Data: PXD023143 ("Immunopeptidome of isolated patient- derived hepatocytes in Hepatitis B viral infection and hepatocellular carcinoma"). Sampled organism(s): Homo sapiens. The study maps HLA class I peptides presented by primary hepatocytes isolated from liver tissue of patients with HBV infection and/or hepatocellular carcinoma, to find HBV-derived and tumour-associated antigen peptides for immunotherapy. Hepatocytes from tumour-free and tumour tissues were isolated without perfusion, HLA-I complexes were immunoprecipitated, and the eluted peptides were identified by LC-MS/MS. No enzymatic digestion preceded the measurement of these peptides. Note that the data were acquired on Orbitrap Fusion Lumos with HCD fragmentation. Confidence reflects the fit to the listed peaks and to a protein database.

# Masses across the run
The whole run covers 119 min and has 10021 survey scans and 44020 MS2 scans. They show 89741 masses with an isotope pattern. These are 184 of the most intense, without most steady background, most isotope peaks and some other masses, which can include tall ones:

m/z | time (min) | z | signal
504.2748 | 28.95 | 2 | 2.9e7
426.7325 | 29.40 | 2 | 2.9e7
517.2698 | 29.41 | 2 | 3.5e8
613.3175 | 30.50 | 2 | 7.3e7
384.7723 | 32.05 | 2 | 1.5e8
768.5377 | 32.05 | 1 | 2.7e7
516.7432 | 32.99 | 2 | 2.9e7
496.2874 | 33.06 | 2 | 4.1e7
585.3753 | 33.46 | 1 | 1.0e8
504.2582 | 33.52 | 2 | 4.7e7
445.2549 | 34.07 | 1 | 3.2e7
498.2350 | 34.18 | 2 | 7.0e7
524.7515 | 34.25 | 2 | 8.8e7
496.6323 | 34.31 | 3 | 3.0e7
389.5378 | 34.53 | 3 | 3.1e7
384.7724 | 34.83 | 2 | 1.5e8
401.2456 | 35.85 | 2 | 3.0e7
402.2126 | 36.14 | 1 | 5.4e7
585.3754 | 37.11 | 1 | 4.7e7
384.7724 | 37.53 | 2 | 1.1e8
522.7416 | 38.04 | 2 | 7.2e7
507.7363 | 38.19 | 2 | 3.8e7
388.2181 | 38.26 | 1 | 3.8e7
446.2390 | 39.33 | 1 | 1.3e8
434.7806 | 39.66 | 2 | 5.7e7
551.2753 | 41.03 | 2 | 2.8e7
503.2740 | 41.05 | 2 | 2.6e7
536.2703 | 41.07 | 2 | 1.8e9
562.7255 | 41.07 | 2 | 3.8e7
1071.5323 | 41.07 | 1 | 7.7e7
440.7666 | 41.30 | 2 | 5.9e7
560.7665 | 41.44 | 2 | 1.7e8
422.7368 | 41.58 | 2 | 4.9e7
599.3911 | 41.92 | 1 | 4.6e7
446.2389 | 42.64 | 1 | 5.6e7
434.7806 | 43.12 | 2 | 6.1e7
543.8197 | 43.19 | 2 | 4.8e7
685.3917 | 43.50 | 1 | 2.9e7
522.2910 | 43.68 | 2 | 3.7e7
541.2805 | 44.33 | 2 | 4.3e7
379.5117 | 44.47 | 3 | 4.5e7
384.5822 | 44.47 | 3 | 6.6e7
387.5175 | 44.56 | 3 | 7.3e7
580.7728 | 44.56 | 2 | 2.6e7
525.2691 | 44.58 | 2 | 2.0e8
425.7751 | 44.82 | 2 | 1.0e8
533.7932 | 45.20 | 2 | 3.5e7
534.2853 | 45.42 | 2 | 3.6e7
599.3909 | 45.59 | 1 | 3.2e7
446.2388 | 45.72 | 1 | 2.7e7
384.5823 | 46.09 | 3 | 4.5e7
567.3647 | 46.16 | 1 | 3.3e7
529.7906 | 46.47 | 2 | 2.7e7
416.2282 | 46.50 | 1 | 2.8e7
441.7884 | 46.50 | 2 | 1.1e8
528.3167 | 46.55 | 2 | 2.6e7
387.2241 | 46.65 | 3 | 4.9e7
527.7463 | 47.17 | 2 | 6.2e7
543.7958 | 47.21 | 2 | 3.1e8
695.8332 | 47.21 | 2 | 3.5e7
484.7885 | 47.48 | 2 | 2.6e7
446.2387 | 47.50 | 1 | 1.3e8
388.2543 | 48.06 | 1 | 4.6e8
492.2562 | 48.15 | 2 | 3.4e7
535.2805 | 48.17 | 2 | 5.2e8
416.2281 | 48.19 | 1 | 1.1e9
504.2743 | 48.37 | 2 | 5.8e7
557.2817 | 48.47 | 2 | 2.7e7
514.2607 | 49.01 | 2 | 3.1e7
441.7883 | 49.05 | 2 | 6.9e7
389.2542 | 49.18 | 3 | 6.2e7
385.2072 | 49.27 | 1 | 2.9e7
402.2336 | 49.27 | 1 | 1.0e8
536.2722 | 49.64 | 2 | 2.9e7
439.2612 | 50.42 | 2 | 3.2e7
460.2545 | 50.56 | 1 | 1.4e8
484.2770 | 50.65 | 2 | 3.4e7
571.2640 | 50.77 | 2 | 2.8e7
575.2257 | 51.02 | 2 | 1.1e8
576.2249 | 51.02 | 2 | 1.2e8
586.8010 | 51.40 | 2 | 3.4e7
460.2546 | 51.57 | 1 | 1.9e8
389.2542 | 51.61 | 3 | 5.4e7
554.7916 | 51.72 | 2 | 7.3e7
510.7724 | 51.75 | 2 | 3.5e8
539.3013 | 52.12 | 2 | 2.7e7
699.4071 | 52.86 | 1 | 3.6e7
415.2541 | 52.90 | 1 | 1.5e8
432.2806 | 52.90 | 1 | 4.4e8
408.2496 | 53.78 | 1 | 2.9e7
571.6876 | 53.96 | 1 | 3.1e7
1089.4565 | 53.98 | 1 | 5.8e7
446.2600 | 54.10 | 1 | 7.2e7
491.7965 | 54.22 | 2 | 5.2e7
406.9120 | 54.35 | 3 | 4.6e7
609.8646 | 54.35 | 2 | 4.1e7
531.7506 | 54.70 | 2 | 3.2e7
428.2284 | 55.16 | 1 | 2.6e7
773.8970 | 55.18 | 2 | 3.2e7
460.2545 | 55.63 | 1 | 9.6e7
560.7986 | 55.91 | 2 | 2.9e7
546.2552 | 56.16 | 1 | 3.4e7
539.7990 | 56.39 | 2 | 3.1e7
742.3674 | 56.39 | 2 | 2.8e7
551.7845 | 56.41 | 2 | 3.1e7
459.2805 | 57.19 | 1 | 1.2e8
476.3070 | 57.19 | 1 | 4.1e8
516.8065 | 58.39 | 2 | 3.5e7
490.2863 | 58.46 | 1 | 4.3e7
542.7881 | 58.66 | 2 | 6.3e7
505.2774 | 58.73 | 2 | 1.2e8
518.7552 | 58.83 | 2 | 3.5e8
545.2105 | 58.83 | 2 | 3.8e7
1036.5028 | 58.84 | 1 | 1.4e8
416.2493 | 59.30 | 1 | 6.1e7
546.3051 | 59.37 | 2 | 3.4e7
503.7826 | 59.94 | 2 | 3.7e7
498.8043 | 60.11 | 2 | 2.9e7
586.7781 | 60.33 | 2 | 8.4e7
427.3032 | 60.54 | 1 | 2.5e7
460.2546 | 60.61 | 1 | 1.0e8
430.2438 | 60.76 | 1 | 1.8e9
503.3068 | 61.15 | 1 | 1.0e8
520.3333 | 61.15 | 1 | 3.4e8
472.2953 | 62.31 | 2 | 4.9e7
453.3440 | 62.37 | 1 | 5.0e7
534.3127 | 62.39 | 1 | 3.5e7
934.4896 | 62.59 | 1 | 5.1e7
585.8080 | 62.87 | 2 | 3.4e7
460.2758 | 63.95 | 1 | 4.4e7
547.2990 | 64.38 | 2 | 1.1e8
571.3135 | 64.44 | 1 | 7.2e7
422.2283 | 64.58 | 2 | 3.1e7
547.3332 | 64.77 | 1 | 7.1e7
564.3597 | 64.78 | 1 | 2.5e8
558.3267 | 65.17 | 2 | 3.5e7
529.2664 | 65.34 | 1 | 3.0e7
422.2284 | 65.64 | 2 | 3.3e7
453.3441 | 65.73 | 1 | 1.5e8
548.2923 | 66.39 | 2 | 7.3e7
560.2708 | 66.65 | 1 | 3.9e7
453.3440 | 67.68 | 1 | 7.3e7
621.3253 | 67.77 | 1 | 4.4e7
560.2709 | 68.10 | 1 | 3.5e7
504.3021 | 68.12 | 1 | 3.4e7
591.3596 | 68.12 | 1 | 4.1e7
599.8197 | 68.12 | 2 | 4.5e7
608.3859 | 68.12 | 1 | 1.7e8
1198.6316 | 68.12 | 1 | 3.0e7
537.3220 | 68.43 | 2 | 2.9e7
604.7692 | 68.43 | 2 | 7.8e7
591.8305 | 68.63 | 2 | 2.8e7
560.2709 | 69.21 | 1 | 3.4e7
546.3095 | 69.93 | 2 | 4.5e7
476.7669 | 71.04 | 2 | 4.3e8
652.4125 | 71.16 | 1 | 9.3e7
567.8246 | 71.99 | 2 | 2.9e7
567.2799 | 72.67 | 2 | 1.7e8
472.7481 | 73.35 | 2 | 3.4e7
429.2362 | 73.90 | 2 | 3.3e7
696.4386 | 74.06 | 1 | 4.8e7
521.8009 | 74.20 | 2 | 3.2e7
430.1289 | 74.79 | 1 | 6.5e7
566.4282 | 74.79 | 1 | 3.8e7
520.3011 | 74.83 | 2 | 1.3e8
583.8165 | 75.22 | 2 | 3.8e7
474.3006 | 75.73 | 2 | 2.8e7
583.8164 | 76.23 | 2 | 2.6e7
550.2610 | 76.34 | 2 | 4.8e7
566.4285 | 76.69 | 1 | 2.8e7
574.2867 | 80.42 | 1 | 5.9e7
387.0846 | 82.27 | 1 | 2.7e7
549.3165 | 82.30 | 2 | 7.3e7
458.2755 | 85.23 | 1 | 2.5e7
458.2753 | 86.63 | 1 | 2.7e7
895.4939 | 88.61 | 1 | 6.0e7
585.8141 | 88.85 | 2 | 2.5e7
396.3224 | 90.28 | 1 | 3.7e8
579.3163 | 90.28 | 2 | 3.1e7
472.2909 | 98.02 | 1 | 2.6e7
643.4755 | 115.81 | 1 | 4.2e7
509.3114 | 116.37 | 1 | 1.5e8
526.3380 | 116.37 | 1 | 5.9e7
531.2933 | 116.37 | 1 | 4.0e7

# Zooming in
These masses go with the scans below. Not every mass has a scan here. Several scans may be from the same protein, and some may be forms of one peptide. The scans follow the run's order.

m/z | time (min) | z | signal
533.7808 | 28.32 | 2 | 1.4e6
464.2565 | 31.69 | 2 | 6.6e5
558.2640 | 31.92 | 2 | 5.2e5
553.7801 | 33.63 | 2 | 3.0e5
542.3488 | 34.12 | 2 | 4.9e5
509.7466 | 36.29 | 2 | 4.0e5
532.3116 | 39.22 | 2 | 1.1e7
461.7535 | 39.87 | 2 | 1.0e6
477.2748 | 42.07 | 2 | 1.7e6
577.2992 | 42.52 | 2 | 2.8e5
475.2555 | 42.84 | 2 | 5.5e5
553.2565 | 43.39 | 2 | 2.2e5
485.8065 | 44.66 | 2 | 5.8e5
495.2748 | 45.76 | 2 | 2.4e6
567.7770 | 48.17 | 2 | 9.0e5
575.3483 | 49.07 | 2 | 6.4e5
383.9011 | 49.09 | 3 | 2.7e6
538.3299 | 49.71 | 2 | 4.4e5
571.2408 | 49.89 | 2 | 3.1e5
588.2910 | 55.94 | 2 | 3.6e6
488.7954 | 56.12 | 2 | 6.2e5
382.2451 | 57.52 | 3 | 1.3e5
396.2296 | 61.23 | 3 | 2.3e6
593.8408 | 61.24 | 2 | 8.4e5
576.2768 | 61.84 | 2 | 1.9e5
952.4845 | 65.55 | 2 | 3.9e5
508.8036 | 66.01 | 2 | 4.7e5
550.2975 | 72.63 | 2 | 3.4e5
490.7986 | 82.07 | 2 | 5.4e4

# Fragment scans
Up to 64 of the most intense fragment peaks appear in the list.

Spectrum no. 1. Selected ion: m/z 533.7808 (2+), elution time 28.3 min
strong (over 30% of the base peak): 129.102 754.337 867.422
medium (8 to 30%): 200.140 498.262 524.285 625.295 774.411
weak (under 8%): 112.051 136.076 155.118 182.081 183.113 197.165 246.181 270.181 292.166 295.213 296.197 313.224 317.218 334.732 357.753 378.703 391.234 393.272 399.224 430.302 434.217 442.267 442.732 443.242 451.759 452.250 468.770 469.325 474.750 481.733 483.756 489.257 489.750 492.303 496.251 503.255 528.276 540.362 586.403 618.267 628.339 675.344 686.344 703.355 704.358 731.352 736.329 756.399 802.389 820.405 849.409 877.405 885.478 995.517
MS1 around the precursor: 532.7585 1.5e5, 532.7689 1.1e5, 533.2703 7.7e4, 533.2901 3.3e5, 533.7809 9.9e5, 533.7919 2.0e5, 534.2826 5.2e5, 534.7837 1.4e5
Hits:
* AKLEERTGY - 99%
Interpreted peaks:
136.076,imm Y
182.081,y1
183.113,b2-NH3
200.140,b2
295.213,b3-H2O
296.197,b3-NH3
313.224,b3
434.217,y7^2
442.267,b4
443.242,b8^2
489.257,y8-H2O^2
489.750,y8-NH3^2
496.251,y4
498.262,y8^2
528.276,int LEER
625.295,y5
736.329,y6-H2O
754.337,y6
849.409,y7-H2O
867.422,y7
885.478,b8
995.517,y8

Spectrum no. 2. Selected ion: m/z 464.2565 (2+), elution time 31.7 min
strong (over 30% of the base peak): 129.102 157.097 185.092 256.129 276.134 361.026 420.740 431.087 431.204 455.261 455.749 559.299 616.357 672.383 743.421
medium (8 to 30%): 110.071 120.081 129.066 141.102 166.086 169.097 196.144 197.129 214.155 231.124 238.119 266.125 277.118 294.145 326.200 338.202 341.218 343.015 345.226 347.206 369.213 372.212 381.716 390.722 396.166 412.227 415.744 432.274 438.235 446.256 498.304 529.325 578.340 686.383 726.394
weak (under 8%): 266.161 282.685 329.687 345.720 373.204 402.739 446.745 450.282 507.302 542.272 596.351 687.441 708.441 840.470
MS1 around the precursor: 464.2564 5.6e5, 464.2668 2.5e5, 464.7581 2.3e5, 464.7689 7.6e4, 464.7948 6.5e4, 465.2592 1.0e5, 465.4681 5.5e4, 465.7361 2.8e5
Hits:
* SPAIKHQF - 99%
Interpreted peaks:
110.071,imm H
120.081,imm F
141.102,int PA-CO
157.097,a2
166.086,y1
169.097,int PA
185.092,b2
238.119,b3-H2O
256.129,b3
266.125,int HQ
266.161,int KH
276.134,y2-H2O
277.118,y2-NH3
294.145,y2
341.218,a4
369.213,b4
372.212,y6^2
373.204,b7-NH3^2
381.716,b7^2
412.227,y7-NH3^2
420.740,y7^2
431.204,y3
450.282,int AIKH
507.302,int IKHQ
542.272,y4-NH3
559.299,y4
616.357,b6-H2O
672.383,y5
726.394,y6-NH3
743.421,y6
840.470,y7

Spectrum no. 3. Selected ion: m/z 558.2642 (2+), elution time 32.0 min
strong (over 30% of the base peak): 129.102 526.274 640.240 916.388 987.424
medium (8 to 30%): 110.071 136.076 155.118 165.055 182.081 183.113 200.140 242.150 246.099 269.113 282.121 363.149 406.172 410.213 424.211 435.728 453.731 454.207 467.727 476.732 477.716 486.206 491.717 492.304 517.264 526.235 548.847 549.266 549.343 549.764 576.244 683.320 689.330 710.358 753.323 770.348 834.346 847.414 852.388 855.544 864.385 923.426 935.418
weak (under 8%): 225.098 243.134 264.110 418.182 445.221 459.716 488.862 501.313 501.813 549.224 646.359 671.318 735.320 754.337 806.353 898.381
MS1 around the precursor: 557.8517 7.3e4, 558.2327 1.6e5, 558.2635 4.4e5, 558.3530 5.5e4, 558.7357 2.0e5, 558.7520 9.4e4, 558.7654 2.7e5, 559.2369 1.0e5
Hits:
* KAYISM[Oxidation]HSY - 99%
Interpreted peaks:
110.071,imm H
136.076,imm Y
182.081,y1
183.113,b2-NH3
200.140,b2
269.113,y2
406.172,y3
424.211,b7^2
467.727,b8^2
576.244,y5-CH4SO
640.240,y5
646.359,b6-CH4SO
689.330,y6-CH4SO
710.358,b6
735.320,y6-H2O
753.323,y6
847.414,b7
852.388,y7-CH4SO
898.381,y7-H2O
916.388,y7
923.426,y8-CH4SO
987.424,y8

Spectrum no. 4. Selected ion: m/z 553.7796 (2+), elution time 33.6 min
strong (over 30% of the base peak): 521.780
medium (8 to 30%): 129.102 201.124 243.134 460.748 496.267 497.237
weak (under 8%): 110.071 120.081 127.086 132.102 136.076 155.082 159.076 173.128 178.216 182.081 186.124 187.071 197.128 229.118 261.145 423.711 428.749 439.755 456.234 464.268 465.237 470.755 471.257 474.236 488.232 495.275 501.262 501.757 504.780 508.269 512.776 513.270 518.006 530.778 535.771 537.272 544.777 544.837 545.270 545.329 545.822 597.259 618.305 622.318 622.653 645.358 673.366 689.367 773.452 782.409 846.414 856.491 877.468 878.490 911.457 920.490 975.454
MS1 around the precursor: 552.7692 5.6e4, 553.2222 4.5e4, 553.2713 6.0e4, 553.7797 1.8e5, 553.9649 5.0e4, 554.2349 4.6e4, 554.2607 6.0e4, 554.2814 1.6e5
Hits:
* DAM[Oxidation]KRVEEI - 99%
Interpreted peaks:
132.102,y1
159.076,a2
187.071,b2
243.134,y2-H2O
261.145,y2
423.711,b7^2
428.749,y7-CH4SO^2
460.748,y7^2
464.268,y8-CH4SO^2
488.232,b8^2
496.267,y8^2
521.780,precursor-CH4SO^2
544.777,precursor-H2O^2
545.270,precursor-NH3^2
618.305,b5
645.358,y5
773.452,y6
846.414,b7
856.491,y7-CH4SO
911.457,b8-CH4SO
920.490,y7
975.454,b8

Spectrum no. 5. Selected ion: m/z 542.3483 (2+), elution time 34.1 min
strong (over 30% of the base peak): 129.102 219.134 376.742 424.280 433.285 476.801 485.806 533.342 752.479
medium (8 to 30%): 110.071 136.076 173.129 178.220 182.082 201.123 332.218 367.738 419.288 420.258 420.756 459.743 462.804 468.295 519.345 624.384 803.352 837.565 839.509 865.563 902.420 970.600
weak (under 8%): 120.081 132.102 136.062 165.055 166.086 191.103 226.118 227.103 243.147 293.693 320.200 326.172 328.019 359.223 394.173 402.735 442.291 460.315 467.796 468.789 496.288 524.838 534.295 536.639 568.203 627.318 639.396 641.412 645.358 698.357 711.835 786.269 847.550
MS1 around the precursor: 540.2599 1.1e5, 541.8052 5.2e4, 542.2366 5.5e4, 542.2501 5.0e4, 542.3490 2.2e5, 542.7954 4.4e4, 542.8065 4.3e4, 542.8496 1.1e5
Hits:
* IPREKKISI - 99%
Interpreted peaks:
132.102,y1
201.123,y2-H2O
219.134,y2
332.218,y3
367.738,b6-H2O^2
376.742,b6^2
424.280,b7-H2O^2
433.285,b7^2
460.315,y4
467.796,b8-H2O^2
468.295,a4
476.801,b8^2
485.806,y8^2
496.288,b4
533.342,precursor-H2O^2
624.384,b5
639.396,int PREKK
752.479,b6
837.565,a7
847.550,b7-H2O
865.563,b7
970.600,y8

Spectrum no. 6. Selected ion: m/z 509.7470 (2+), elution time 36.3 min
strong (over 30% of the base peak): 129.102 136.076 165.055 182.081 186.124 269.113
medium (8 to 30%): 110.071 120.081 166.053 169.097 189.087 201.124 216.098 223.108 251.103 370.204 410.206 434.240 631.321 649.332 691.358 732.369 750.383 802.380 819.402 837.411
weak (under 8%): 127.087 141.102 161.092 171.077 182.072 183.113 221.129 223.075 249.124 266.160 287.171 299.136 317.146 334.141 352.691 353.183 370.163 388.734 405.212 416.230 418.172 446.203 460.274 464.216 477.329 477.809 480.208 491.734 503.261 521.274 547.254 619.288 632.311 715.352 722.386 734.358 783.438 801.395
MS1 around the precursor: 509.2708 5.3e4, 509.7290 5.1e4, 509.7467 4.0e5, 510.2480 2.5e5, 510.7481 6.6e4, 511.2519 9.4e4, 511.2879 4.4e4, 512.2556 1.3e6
Hits:
* GKTFSQTSY - 99%
Interpreted peaks:
120.081,imm F
136.076,imm Y
161.092,int TS-CO
169.097,b2-NH3
171.077,int TS-H2O
182.081,y1
186.124,b2
189.087,int TS
216.098,int SQ
221.129,int TF-CO
249.124,int TF
251.103,y2-H2O
269.113,y2
287.171,b3
299.136,int SQT-H2O
317.146,int SQT
370.163,y3
410.206,b8-H2O^2
416.230,b4-H2O
434.240,b4
464.216,int TFSQ
480.208,y4-H2O
503.261,b5-H2O
521.274,b5
631.321,b6-H2O
632.311,b6-NH3
649.332,b6
722.386,a7
732.369,b7-H2O
750.383,b7
819.402,b8-H2O
837.411,b8

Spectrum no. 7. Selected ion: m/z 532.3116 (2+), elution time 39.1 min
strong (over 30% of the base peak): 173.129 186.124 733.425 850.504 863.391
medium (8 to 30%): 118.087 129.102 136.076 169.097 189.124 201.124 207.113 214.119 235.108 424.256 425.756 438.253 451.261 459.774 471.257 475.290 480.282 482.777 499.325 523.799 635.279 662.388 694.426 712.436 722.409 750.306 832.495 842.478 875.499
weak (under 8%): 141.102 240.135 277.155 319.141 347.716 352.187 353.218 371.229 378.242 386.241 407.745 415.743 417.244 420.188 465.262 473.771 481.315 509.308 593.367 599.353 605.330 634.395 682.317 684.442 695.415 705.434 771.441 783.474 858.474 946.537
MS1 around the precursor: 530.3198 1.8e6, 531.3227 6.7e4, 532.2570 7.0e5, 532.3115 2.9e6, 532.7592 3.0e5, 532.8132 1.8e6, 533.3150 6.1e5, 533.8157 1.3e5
Hits:
* NVKEKIYAV - 99%
Interpreted peaks:
118.087,y1
136.076,imm Y
186.124,a2
189.124,y2
207.113,int YA-CO
214.119,b2
235.108,int YA
277.155,int IY
347.716,b6-H2O^2
352.187,y3
353.218,int EKI-H2O
371.229,int EKI
386.241,int KEK
417.244,y7-NH3^2
425.756,y7^2
438.253,b7^2
471.257,b4
473.771,b8^2
475.290,y8^2
499.325,int KEKI
523.799,precursor-NH3^2
593.367,y5
599.353,b5
684.442,a6
694.426,b6-H2O
695.415,b6-NH3
712.436,b6
722.409,y6
832.495,y7-H2O
850.504,y7
858.474,b7-NH3
875.499,b7
946.537,b8

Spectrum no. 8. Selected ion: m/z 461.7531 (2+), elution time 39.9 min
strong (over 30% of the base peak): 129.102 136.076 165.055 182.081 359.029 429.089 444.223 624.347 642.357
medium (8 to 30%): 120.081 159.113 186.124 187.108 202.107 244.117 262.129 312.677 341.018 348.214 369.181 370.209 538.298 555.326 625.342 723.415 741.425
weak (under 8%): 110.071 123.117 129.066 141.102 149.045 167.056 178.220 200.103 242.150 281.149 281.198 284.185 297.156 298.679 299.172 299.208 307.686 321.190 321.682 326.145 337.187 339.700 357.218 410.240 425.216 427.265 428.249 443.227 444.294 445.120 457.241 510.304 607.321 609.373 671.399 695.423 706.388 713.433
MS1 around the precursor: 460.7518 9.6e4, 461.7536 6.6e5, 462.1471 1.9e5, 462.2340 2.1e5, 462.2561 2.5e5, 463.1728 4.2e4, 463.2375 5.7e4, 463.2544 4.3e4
Hits:
* GKLGAQSVY - 98%
Interpreted peaks:
136.076,imm Y
182.081,y1
186.124,b2
242.150,int LGA
281.149,y2
281.198,b3-H2O
299.208,b3
312.677,b7-H2O^2
321.682,b7^2
370.209,int LGAQ
410.240,b5-NH3
427.265,b5
538.298,b6-NH3
555.326,b6
624.347,b7-H2O
642.357,b7
713.433,a8
723.415,b8-H2O
741.425,b8

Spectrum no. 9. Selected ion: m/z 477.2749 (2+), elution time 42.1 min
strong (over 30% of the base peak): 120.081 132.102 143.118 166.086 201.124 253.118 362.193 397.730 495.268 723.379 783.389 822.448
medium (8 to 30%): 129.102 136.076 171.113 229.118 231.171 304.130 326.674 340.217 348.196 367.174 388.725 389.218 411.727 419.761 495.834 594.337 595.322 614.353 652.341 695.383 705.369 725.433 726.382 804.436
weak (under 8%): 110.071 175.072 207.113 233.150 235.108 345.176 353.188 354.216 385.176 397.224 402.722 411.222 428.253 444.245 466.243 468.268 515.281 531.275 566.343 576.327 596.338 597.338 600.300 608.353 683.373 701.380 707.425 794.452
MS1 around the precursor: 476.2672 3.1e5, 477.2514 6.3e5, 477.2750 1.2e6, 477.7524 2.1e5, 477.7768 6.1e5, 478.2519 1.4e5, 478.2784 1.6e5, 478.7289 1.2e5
Hits:
* DLKHTGAVL - 99%
Interpreted peaks:
110.071,imm H
132.102,y1
201.124,a2
229.118,b2
231.171,y2
326.674,b6^2
353.188,b7-H2O^2
354.216,y7-H2O^2
362.193,b7^2
367.174,int HTGA
402.722,b8-H2O^2
411.727,b8^2
419.761,y8^2
468.268,precursor-H2O^2
595.322,b5
597.338,y6
652.341,b6
695.383,a7
705.369,b7-H2O
707.425,y7-H2O
723.379,b7
725.433,y7
794.452,a8
804.436,b8-H2O
822.448,b8
Further peaks fit a co-eluting peptide: AVKESVSSF [z=2] - y1 166.086, b2 171.113, y2 253.118, b4 428.253, b5 515.281, b6 614.353, b7 701.380, y7 783.389

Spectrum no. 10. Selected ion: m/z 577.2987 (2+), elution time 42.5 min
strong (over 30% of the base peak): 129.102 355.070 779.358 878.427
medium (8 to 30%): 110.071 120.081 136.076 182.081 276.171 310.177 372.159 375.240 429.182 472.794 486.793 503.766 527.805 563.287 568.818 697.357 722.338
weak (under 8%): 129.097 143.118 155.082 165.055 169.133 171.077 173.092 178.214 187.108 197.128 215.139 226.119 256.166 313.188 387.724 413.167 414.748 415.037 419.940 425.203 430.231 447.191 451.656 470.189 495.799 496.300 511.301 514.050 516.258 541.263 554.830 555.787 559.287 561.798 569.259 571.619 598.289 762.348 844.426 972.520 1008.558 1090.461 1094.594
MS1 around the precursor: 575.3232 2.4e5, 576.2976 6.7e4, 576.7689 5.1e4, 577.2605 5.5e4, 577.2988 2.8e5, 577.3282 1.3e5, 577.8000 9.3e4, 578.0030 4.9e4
Hits:
* FKVGPEADKY - 99%
Interpreted peaks:
120.081,imm F
136.076,imm Y
182.081,y1
276.171,b2
310.177,y2
375.240,b3
413.167,int PEAD
425.203,y3
503.766,y9^2
511.301,b5-H2O
541.263,int PEADK
722.338,y6
779.358,y7
844.426,b8
878.427,y8
972.520,b9

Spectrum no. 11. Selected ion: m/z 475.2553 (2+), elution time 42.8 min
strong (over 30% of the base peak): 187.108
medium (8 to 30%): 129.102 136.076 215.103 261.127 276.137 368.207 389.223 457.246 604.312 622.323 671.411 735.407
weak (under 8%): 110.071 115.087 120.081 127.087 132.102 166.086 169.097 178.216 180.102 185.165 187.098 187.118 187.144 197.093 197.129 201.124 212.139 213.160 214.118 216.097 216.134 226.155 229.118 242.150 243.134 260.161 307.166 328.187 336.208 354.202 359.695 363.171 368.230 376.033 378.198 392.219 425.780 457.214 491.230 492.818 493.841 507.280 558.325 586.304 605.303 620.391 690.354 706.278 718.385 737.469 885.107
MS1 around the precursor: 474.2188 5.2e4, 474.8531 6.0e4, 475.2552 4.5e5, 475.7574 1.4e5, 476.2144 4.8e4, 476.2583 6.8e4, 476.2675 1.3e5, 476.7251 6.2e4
Hits:
* DVIM[Oxidation]KSQL - 95%
Interpreted peaks:
132.102,y1
185.165,int VI-CO
187.108,a2
197.093,b2-H2O
213.160,int VI
215.103,b2
216.097,int SQ
216.134,int KS
242.150,y2-H2O
243.134,y2-NH3
260.161,y2
261.127,int IM[Oxidation]
276.137,int M[Oxidation]K
328.187,b3
336.208,y6-CH4SO^2
359.695,y6-NH3^2
363.171,int M[Oxidation]KS
368.207,y6^2
389.223,int IM[Oxidation]K
457.214,b4-H2O
491.230,int M[Oxidation]KSQ
558.325,y5-CH4SO
604.312,y5-H2O
605.303,y5-NH3
622.323,y5
671.411,y6-CH4SO
690.354,b6
718.385,y6-NH3
735.407,y6

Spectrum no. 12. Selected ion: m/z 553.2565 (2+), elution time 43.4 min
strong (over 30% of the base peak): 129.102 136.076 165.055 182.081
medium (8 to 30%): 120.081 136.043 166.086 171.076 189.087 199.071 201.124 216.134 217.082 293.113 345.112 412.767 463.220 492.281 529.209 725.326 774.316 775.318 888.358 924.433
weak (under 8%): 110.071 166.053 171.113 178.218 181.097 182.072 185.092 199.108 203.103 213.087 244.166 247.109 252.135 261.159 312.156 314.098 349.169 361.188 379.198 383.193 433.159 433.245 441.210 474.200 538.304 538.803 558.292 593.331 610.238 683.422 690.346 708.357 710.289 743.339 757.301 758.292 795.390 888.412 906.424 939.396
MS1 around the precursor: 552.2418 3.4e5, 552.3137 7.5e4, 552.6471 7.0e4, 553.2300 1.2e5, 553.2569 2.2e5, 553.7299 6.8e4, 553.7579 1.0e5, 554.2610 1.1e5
Hits:
* SKYLTDSEY - 99%
Interpreted peaks:
136.076,imm Y
182.081,y1
199.108,b2-NH3
216.134,b2
293.113,y2-H2O
361.188,b3-H2O
379.198,b3
433.159,int TDSE
492.281,b4
593.331,b5
690.346,b6-H2O
708.357,b6
795.390,b7
906.424,b8-H2O
924.433,b8

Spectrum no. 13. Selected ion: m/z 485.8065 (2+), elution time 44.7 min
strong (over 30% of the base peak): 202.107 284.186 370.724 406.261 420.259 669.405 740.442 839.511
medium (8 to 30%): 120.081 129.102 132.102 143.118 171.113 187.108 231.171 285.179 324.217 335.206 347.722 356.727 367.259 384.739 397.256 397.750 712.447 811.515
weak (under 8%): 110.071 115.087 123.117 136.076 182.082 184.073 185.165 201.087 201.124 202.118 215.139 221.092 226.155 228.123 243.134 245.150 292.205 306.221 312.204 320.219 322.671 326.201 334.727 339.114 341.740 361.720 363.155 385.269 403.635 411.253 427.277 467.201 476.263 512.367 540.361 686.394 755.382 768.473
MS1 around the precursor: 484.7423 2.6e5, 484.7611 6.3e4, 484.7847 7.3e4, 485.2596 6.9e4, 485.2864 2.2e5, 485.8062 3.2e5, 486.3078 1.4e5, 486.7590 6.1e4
Hits:
* AKRAIEAVL - 99%
Interpreted peaks:
132.102,y1
231.171,y2
326.201,b6-H2O^2
335.206,b6^2
361.720,b7-H2O^2
370.724,b7^2
411.253,b8-H2O^2
420.259,b8^2
427.277,b4
512.367,a5
540.361,b5
669.405,b6
712.447,a7
740.442,b7
811.515,a8
839.511,b8

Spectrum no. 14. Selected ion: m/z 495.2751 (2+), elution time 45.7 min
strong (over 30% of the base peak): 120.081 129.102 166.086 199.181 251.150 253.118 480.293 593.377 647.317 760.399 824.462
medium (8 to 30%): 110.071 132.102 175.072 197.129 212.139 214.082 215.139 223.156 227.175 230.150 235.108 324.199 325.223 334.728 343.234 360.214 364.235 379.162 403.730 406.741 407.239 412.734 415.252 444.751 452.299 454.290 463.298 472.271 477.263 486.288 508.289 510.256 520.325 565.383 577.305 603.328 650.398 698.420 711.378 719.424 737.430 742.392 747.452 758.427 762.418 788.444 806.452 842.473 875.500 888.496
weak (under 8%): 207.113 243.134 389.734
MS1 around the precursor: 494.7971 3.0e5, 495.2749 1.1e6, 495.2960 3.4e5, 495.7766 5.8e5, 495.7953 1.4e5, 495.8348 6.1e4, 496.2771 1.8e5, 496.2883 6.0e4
Hits:
* TKIHIGSSF - 99%
Interpreted peaks:
110.071,imm H
120.081,imm F
166.086,y1
175.072,int SS
212.139,b2-H2O
223.156,int IH-CO
230.150,b2
235.108,y2-H2O
251.150,int IH
253.118,y2
325.223,b3-H2O
343.234,b3
360.214,b7-H2O^2
364.235,int IHI
379.162,y4-H2O
403.730,b8-H2O^2
412.734,b8^2
444.751,y8^2
452.299,a4
480.293,b4
510.256,y5
565.383,a5
593.377,b5
647.317,y6
650.398,b6
719.424,b7-H2O
737.430,b7
742.392,y7-H2O
760.399,y7
806.452,b8-H2O
824.462,b8
888.496,y8

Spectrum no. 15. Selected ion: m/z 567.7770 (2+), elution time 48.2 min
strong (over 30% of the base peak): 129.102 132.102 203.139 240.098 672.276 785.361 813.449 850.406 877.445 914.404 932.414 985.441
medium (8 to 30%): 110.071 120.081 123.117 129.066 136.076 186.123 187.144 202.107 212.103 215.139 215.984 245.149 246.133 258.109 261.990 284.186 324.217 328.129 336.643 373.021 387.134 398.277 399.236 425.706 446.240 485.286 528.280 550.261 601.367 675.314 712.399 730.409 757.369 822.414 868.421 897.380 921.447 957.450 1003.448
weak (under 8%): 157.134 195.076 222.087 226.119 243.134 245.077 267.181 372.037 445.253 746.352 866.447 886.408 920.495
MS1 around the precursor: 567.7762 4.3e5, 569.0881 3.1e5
Hits:
* EQM[Oxidation]ERLEAL - 99%
Interpreted peaks:
132.102,y1
203.139,y2
215.139,int LE-CO
240.098,b2-H2O
243.134,int LE
258.109,b2
336.643,b5-H2O^2
387.134,b3-H2O
399.236,int ERL
528.280,int ERLE
601.367,y5
672.276,b5-H2O
712.399,y6-H2O
730.409,y6
785.361,b6-H2O
813.449,y7-CH4SO
868.421,b7-CH4SO
877.445,y7
914.404,b7-H2O
932.414,b7
985.441,b8-H2O
1003.448,b8

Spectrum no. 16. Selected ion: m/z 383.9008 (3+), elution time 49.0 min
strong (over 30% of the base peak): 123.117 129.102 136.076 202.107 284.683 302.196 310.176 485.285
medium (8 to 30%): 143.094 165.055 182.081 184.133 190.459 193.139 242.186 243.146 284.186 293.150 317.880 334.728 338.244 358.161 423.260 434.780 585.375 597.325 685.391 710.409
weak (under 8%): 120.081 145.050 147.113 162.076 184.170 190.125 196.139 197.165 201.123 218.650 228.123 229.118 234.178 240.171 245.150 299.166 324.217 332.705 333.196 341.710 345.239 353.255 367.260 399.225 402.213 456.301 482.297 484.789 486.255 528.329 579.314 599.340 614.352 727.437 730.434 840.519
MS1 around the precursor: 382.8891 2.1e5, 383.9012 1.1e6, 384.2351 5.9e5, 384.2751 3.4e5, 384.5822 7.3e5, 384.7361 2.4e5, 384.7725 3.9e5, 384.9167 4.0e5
Hits:
* KKIEDLIKY - 98%
Interpreted peaks:
129.102,b2^2
136.076,imm Y
182.081,y1
240.171,b2-NH3
293.150,y2-NH3
299.166,b5-NH3^2
310.176,y2
353.255,b3-NH3
358.161,int IED
423.260,y3
482.297,b4-NH3
486.255,int KIED
597.325,b5-NH3
614.352,b5
710.409,b6-NH3
727.437,b6
840.519,b7

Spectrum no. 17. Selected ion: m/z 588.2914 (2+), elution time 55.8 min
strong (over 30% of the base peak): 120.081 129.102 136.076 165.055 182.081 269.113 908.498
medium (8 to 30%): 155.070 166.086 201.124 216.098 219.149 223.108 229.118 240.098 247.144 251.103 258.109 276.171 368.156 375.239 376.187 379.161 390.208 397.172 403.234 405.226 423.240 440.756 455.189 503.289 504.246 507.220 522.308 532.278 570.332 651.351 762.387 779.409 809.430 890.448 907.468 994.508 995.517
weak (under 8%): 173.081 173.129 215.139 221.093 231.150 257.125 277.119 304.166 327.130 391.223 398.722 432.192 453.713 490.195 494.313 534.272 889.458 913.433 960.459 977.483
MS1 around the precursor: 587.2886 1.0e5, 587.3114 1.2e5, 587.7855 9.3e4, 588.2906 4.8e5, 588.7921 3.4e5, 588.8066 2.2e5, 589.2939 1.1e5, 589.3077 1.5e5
Hits:
* FKFVEQQSY - 98%
Interpreted peaks:
120.081,imm F
136.076,imm Y
182.081,y1
201.124,int VE-CO
216.098,int QS
219.149,int FV-CO
229.118,int VE
240.098,int EQ-H2O
247.144,int FV
251.103,y2-H2O
257.125,int QQ
258.109,int EQ
269.113,y2
276.171,b2
375.239,int KFV
376.187,int FVE
379.161,y3-H2O
390.208,b6^2
397.172,y3
405.226,b3-H2O
423.240,b3
494.313,a4
504.246,int FVEQ
507.220,y4-H2O
522.308,b4
651.351,b5
762.387,b6-NH3
779.409,b6
889.458,b7-H2O
890.448,b7-NH3
907.468,b7
977.483,b8-NH3
994.508,b8
995.517,b8 isotope

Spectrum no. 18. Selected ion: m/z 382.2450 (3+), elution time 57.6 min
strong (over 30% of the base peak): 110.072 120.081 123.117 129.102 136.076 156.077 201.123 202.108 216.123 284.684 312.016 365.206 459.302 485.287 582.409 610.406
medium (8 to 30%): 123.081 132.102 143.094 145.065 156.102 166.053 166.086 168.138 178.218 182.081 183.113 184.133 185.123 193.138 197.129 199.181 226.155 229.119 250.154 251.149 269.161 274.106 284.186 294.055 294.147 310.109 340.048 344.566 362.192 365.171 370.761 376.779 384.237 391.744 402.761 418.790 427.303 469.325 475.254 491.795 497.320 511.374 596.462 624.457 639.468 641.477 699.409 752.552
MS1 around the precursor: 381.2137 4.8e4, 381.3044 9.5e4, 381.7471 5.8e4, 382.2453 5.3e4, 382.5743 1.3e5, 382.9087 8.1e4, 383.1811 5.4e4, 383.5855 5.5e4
Hits: unidentified

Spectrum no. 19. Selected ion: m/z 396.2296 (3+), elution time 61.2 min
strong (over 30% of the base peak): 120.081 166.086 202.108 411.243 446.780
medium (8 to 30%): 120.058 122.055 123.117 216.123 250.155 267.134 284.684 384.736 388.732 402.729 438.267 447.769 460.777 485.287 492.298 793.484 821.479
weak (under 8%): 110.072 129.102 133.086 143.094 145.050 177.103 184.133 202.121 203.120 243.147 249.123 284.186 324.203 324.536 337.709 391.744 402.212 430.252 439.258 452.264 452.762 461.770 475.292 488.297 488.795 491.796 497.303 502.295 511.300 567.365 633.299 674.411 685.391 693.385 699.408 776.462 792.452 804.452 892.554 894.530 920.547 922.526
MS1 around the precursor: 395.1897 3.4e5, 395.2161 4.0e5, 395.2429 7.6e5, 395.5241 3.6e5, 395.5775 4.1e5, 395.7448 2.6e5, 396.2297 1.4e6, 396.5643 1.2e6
Hits:
* KKRGFGFVTF - 99%
Interpreted peaks:
120.081,imm F
129.102,b2^2
166.086,y1
249.123,y2-H2O
267.134,y2
337.709,b6^2
402.729,b7-NH3^2
411.243,b7^2
452.264,b8-NH3^2
460.777,b8^2
502.295,b9-H2O^2
511.300,b9^2
674.411,b6
793.484,a7
804.452,b7-NH3
821.479,b7
892.554,a8
920.547,b8

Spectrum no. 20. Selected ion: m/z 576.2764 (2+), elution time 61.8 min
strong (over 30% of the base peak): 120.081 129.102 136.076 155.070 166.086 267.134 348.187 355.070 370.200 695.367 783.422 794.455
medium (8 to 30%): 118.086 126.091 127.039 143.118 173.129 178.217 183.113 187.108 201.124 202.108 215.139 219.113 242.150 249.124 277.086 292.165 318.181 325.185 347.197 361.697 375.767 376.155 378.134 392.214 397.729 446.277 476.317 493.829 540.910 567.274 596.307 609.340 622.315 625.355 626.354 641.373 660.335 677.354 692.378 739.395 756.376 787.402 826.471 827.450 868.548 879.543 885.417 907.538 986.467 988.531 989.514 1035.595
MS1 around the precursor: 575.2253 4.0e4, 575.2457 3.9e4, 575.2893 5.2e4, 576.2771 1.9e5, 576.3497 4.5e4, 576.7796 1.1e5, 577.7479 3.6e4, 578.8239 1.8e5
Hits:
* YKAFVM[Oxidation]ETF - 90%
Interpreted peaks:
120.081,imm F
136.076,imm Y
166.086,y1
249.124,y2-H2O
267.134,y2
292.165,b2
318.181,int AFV
376.155,int VM[Oxidation]E
378.134,int M[Oxidation]ET
446.277,int KAFV
567.274,precursor-H2O^2
609.340,b5
692.378,b6-CH4SO
756.376,b6
885.417,b7
986.467,b8

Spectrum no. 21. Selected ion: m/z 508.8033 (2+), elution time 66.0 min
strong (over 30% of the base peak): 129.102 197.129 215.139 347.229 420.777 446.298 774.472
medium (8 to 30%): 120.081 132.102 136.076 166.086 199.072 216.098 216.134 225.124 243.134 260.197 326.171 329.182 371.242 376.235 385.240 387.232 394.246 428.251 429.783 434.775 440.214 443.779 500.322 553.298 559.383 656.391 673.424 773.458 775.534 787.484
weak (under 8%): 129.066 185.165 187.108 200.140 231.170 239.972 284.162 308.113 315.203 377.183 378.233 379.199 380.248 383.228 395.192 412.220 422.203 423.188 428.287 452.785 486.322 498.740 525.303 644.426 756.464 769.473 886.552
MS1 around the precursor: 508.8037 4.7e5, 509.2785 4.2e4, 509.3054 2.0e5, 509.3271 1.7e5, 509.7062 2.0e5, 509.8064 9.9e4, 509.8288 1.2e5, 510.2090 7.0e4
Hits:
* EITNIVSKL - 99%
Interpreted peaks:
132.102,y1
187.108,int VS
215.139,a2
216.098,int TN
216.134,int SK
225.124,b2-H2O
243.134,b2
260.197,y2
315.203,int VSK
326.171,b3-H2O
329.182,int ITN
347.229,y3
428.251,int TNIV
428.287,y4-H2O
440.214,b4-H2O
446.298,y4
553.298,b5-H2O
559.383,y5
673.424,y6
756.464,y7-H2O
774.472,y7

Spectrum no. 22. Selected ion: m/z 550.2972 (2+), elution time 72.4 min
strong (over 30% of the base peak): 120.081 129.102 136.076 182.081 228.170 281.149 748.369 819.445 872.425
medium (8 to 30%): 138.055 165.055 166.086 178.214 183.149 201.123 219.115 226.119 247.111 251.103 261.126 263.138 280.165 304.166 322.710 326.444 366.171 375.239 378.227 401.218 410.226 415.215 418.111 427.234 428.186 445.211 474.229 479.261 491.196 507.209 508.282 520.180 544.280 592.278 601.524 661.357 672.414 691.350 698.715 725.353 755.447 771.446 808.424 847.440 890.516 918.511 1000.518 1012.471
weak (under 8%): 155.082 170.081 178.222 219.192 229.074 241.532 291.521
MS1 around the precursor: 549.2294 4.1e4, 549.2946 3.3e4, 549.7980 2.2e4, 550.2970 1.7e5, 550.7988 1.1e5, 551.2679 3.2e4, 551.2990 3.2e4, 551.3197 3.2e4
Hits:
* VKFPSIM[Oxidation]VY - 99%
Interpreted peaks:
120.081,imm F
136.076,imm Y
182.081,y1
201.123,int SI
219.115,int M[Oxidation]V-CO
228.170,b2
247.111,int M[Oxidation]V
261.126,int IM[Oxidation]
263.138,y2-H2O
280.165,b5^2
281.149,y2
375.239,b3
401.218,b7-H2O^2
410.226,b7^2
428.186,y3
445.211,int PSIM[Oxidation]
544.280,int PSIM[Oxidation]V
661.357,y6-CH4SO
672.414,b6
725.353,y6
755.447,b7-CH4SO
808.424,y7-CH4SO
819.445,b7
872.425,y7
890.516,a8
918.511,b8
1000.518,y8

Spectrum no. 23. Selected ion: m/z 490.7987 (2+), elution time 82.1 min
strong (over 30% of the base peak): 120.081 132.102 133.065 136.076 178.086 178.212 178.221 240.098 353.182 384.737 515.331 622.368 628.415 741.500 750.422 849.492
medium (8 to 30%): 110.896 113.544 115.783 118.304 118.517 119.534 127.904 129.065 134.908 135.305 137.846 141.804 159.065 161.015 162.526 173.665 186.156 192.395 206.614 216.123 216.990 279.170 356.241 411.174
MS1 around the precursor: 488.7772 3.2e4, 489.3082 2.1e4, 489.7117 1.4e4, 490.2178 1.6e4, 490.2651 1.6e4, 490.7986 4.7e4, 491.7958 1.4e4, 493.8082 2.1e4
Hits:
* [Gln->pyro-Glu]-QQLLRQVL - 99%
Interpreted peaks:
132.102,y1
240.098,b2
353.182,b3
515.331,y4
622.368,b5
628.415,y5
741.500,y6
750.422,b6
849.492,b7

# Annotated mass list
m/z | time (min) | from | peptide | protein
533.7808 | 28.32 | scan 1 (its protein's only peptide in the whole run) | AKLEERTGY | ZRANB2 (rests on one peptide)
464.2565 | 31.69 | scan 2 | SPAIKHQF | A1BG
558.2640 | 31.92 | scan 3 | KAYISM[Oxidation]HSY | CPB2
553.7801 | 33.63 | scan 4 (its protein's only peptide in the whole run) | DAM[Oxidation]KRVEEI | RSL24D1 (rests on one peptide)
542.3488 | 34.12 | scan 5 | IPREKKISI | SPATS2L
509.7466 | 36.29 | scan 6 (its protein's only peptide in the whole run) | GKTFSQTSY | ZNF845 (rests on one peptide)
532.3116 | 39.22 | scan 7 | NVKEKIYAV | SPATS2L
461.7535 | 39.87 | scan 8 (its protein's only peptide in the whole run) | GKLGAQSVY | HINT2 (rests on one peptide)
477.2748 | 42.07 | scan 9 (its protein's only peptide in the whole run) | DLKHTGAVL | RPN1 (rests on one peptide)
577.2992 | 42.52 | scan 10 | FKVGPEADKY | FGG
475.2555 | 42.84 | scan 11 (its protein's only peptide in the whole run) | DVIM[Oxidation]KSQL | PPP1R16B (rests on one peptide)
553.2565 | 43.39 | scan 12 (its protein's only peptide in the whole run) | SKYLTDSEY | TRPV2 (rests on one peptide)
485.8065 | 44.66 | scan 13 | AKRAIEAVL | TRMO
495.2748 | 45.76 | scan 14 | TKIHIGSSF | CPB2
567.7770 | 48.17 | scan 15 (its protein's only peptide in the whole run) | EQM[Oxidation]ERLEAL | CLTA (rests on one peptide)
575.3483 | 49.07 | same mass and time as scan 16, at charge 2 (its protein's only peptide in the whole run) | KKIEDLIKY | DCTN3 (rests on one peptide)
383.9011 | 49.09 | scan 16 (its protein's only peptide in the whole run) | KKIEDLIKY | DCTN3 (rests on one peptide)
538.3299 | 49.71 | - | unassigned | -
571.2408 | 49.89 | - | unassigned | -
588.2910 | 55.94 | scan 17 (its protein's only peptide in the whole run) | FKFVEQQSY | SCAF11 (rests on one peptide)
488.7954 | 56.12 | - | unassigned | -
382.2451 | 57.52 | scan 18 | unassigned | -
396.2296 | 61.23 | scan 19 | KKRGFGFVTF | HNRNPA2B1
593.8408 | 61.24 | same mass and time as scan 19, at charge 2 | KKRGFGFVTF | HNRNPA2B1
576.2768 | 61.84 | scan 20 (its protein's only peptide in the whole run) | YKAFVM[Oxidation]ETF | TMEM147 (rests on one peptide)
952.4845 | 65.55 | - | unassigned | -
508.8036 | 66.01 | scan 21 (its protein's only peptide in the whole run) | EITNIVSKL | PZP (rests on one peptide)
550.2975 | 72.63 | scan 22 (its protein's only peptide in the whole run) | VKFPSIM[Oxidation]VY | SEL1L3 (rests on one peptide)
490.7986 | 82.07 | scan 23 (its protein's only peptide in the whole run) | [Gln->pyro-Glu]-QQLLRQVL | ESRP2 (rests on one peptide)

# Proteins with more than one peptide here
- Scans 3 and 14: 2 peptides of Carboxypeptidase B2 (CPB2, Q96IY4). These scans cover residues 145-153 and 304-312 of its 423 residues.
- Scans 5 and 7: 2 peptides of SPATS2-like protein (SPATS2L, Q9NUQ6). These scans cover residues 9-17 and 128-136 of its 558 residues.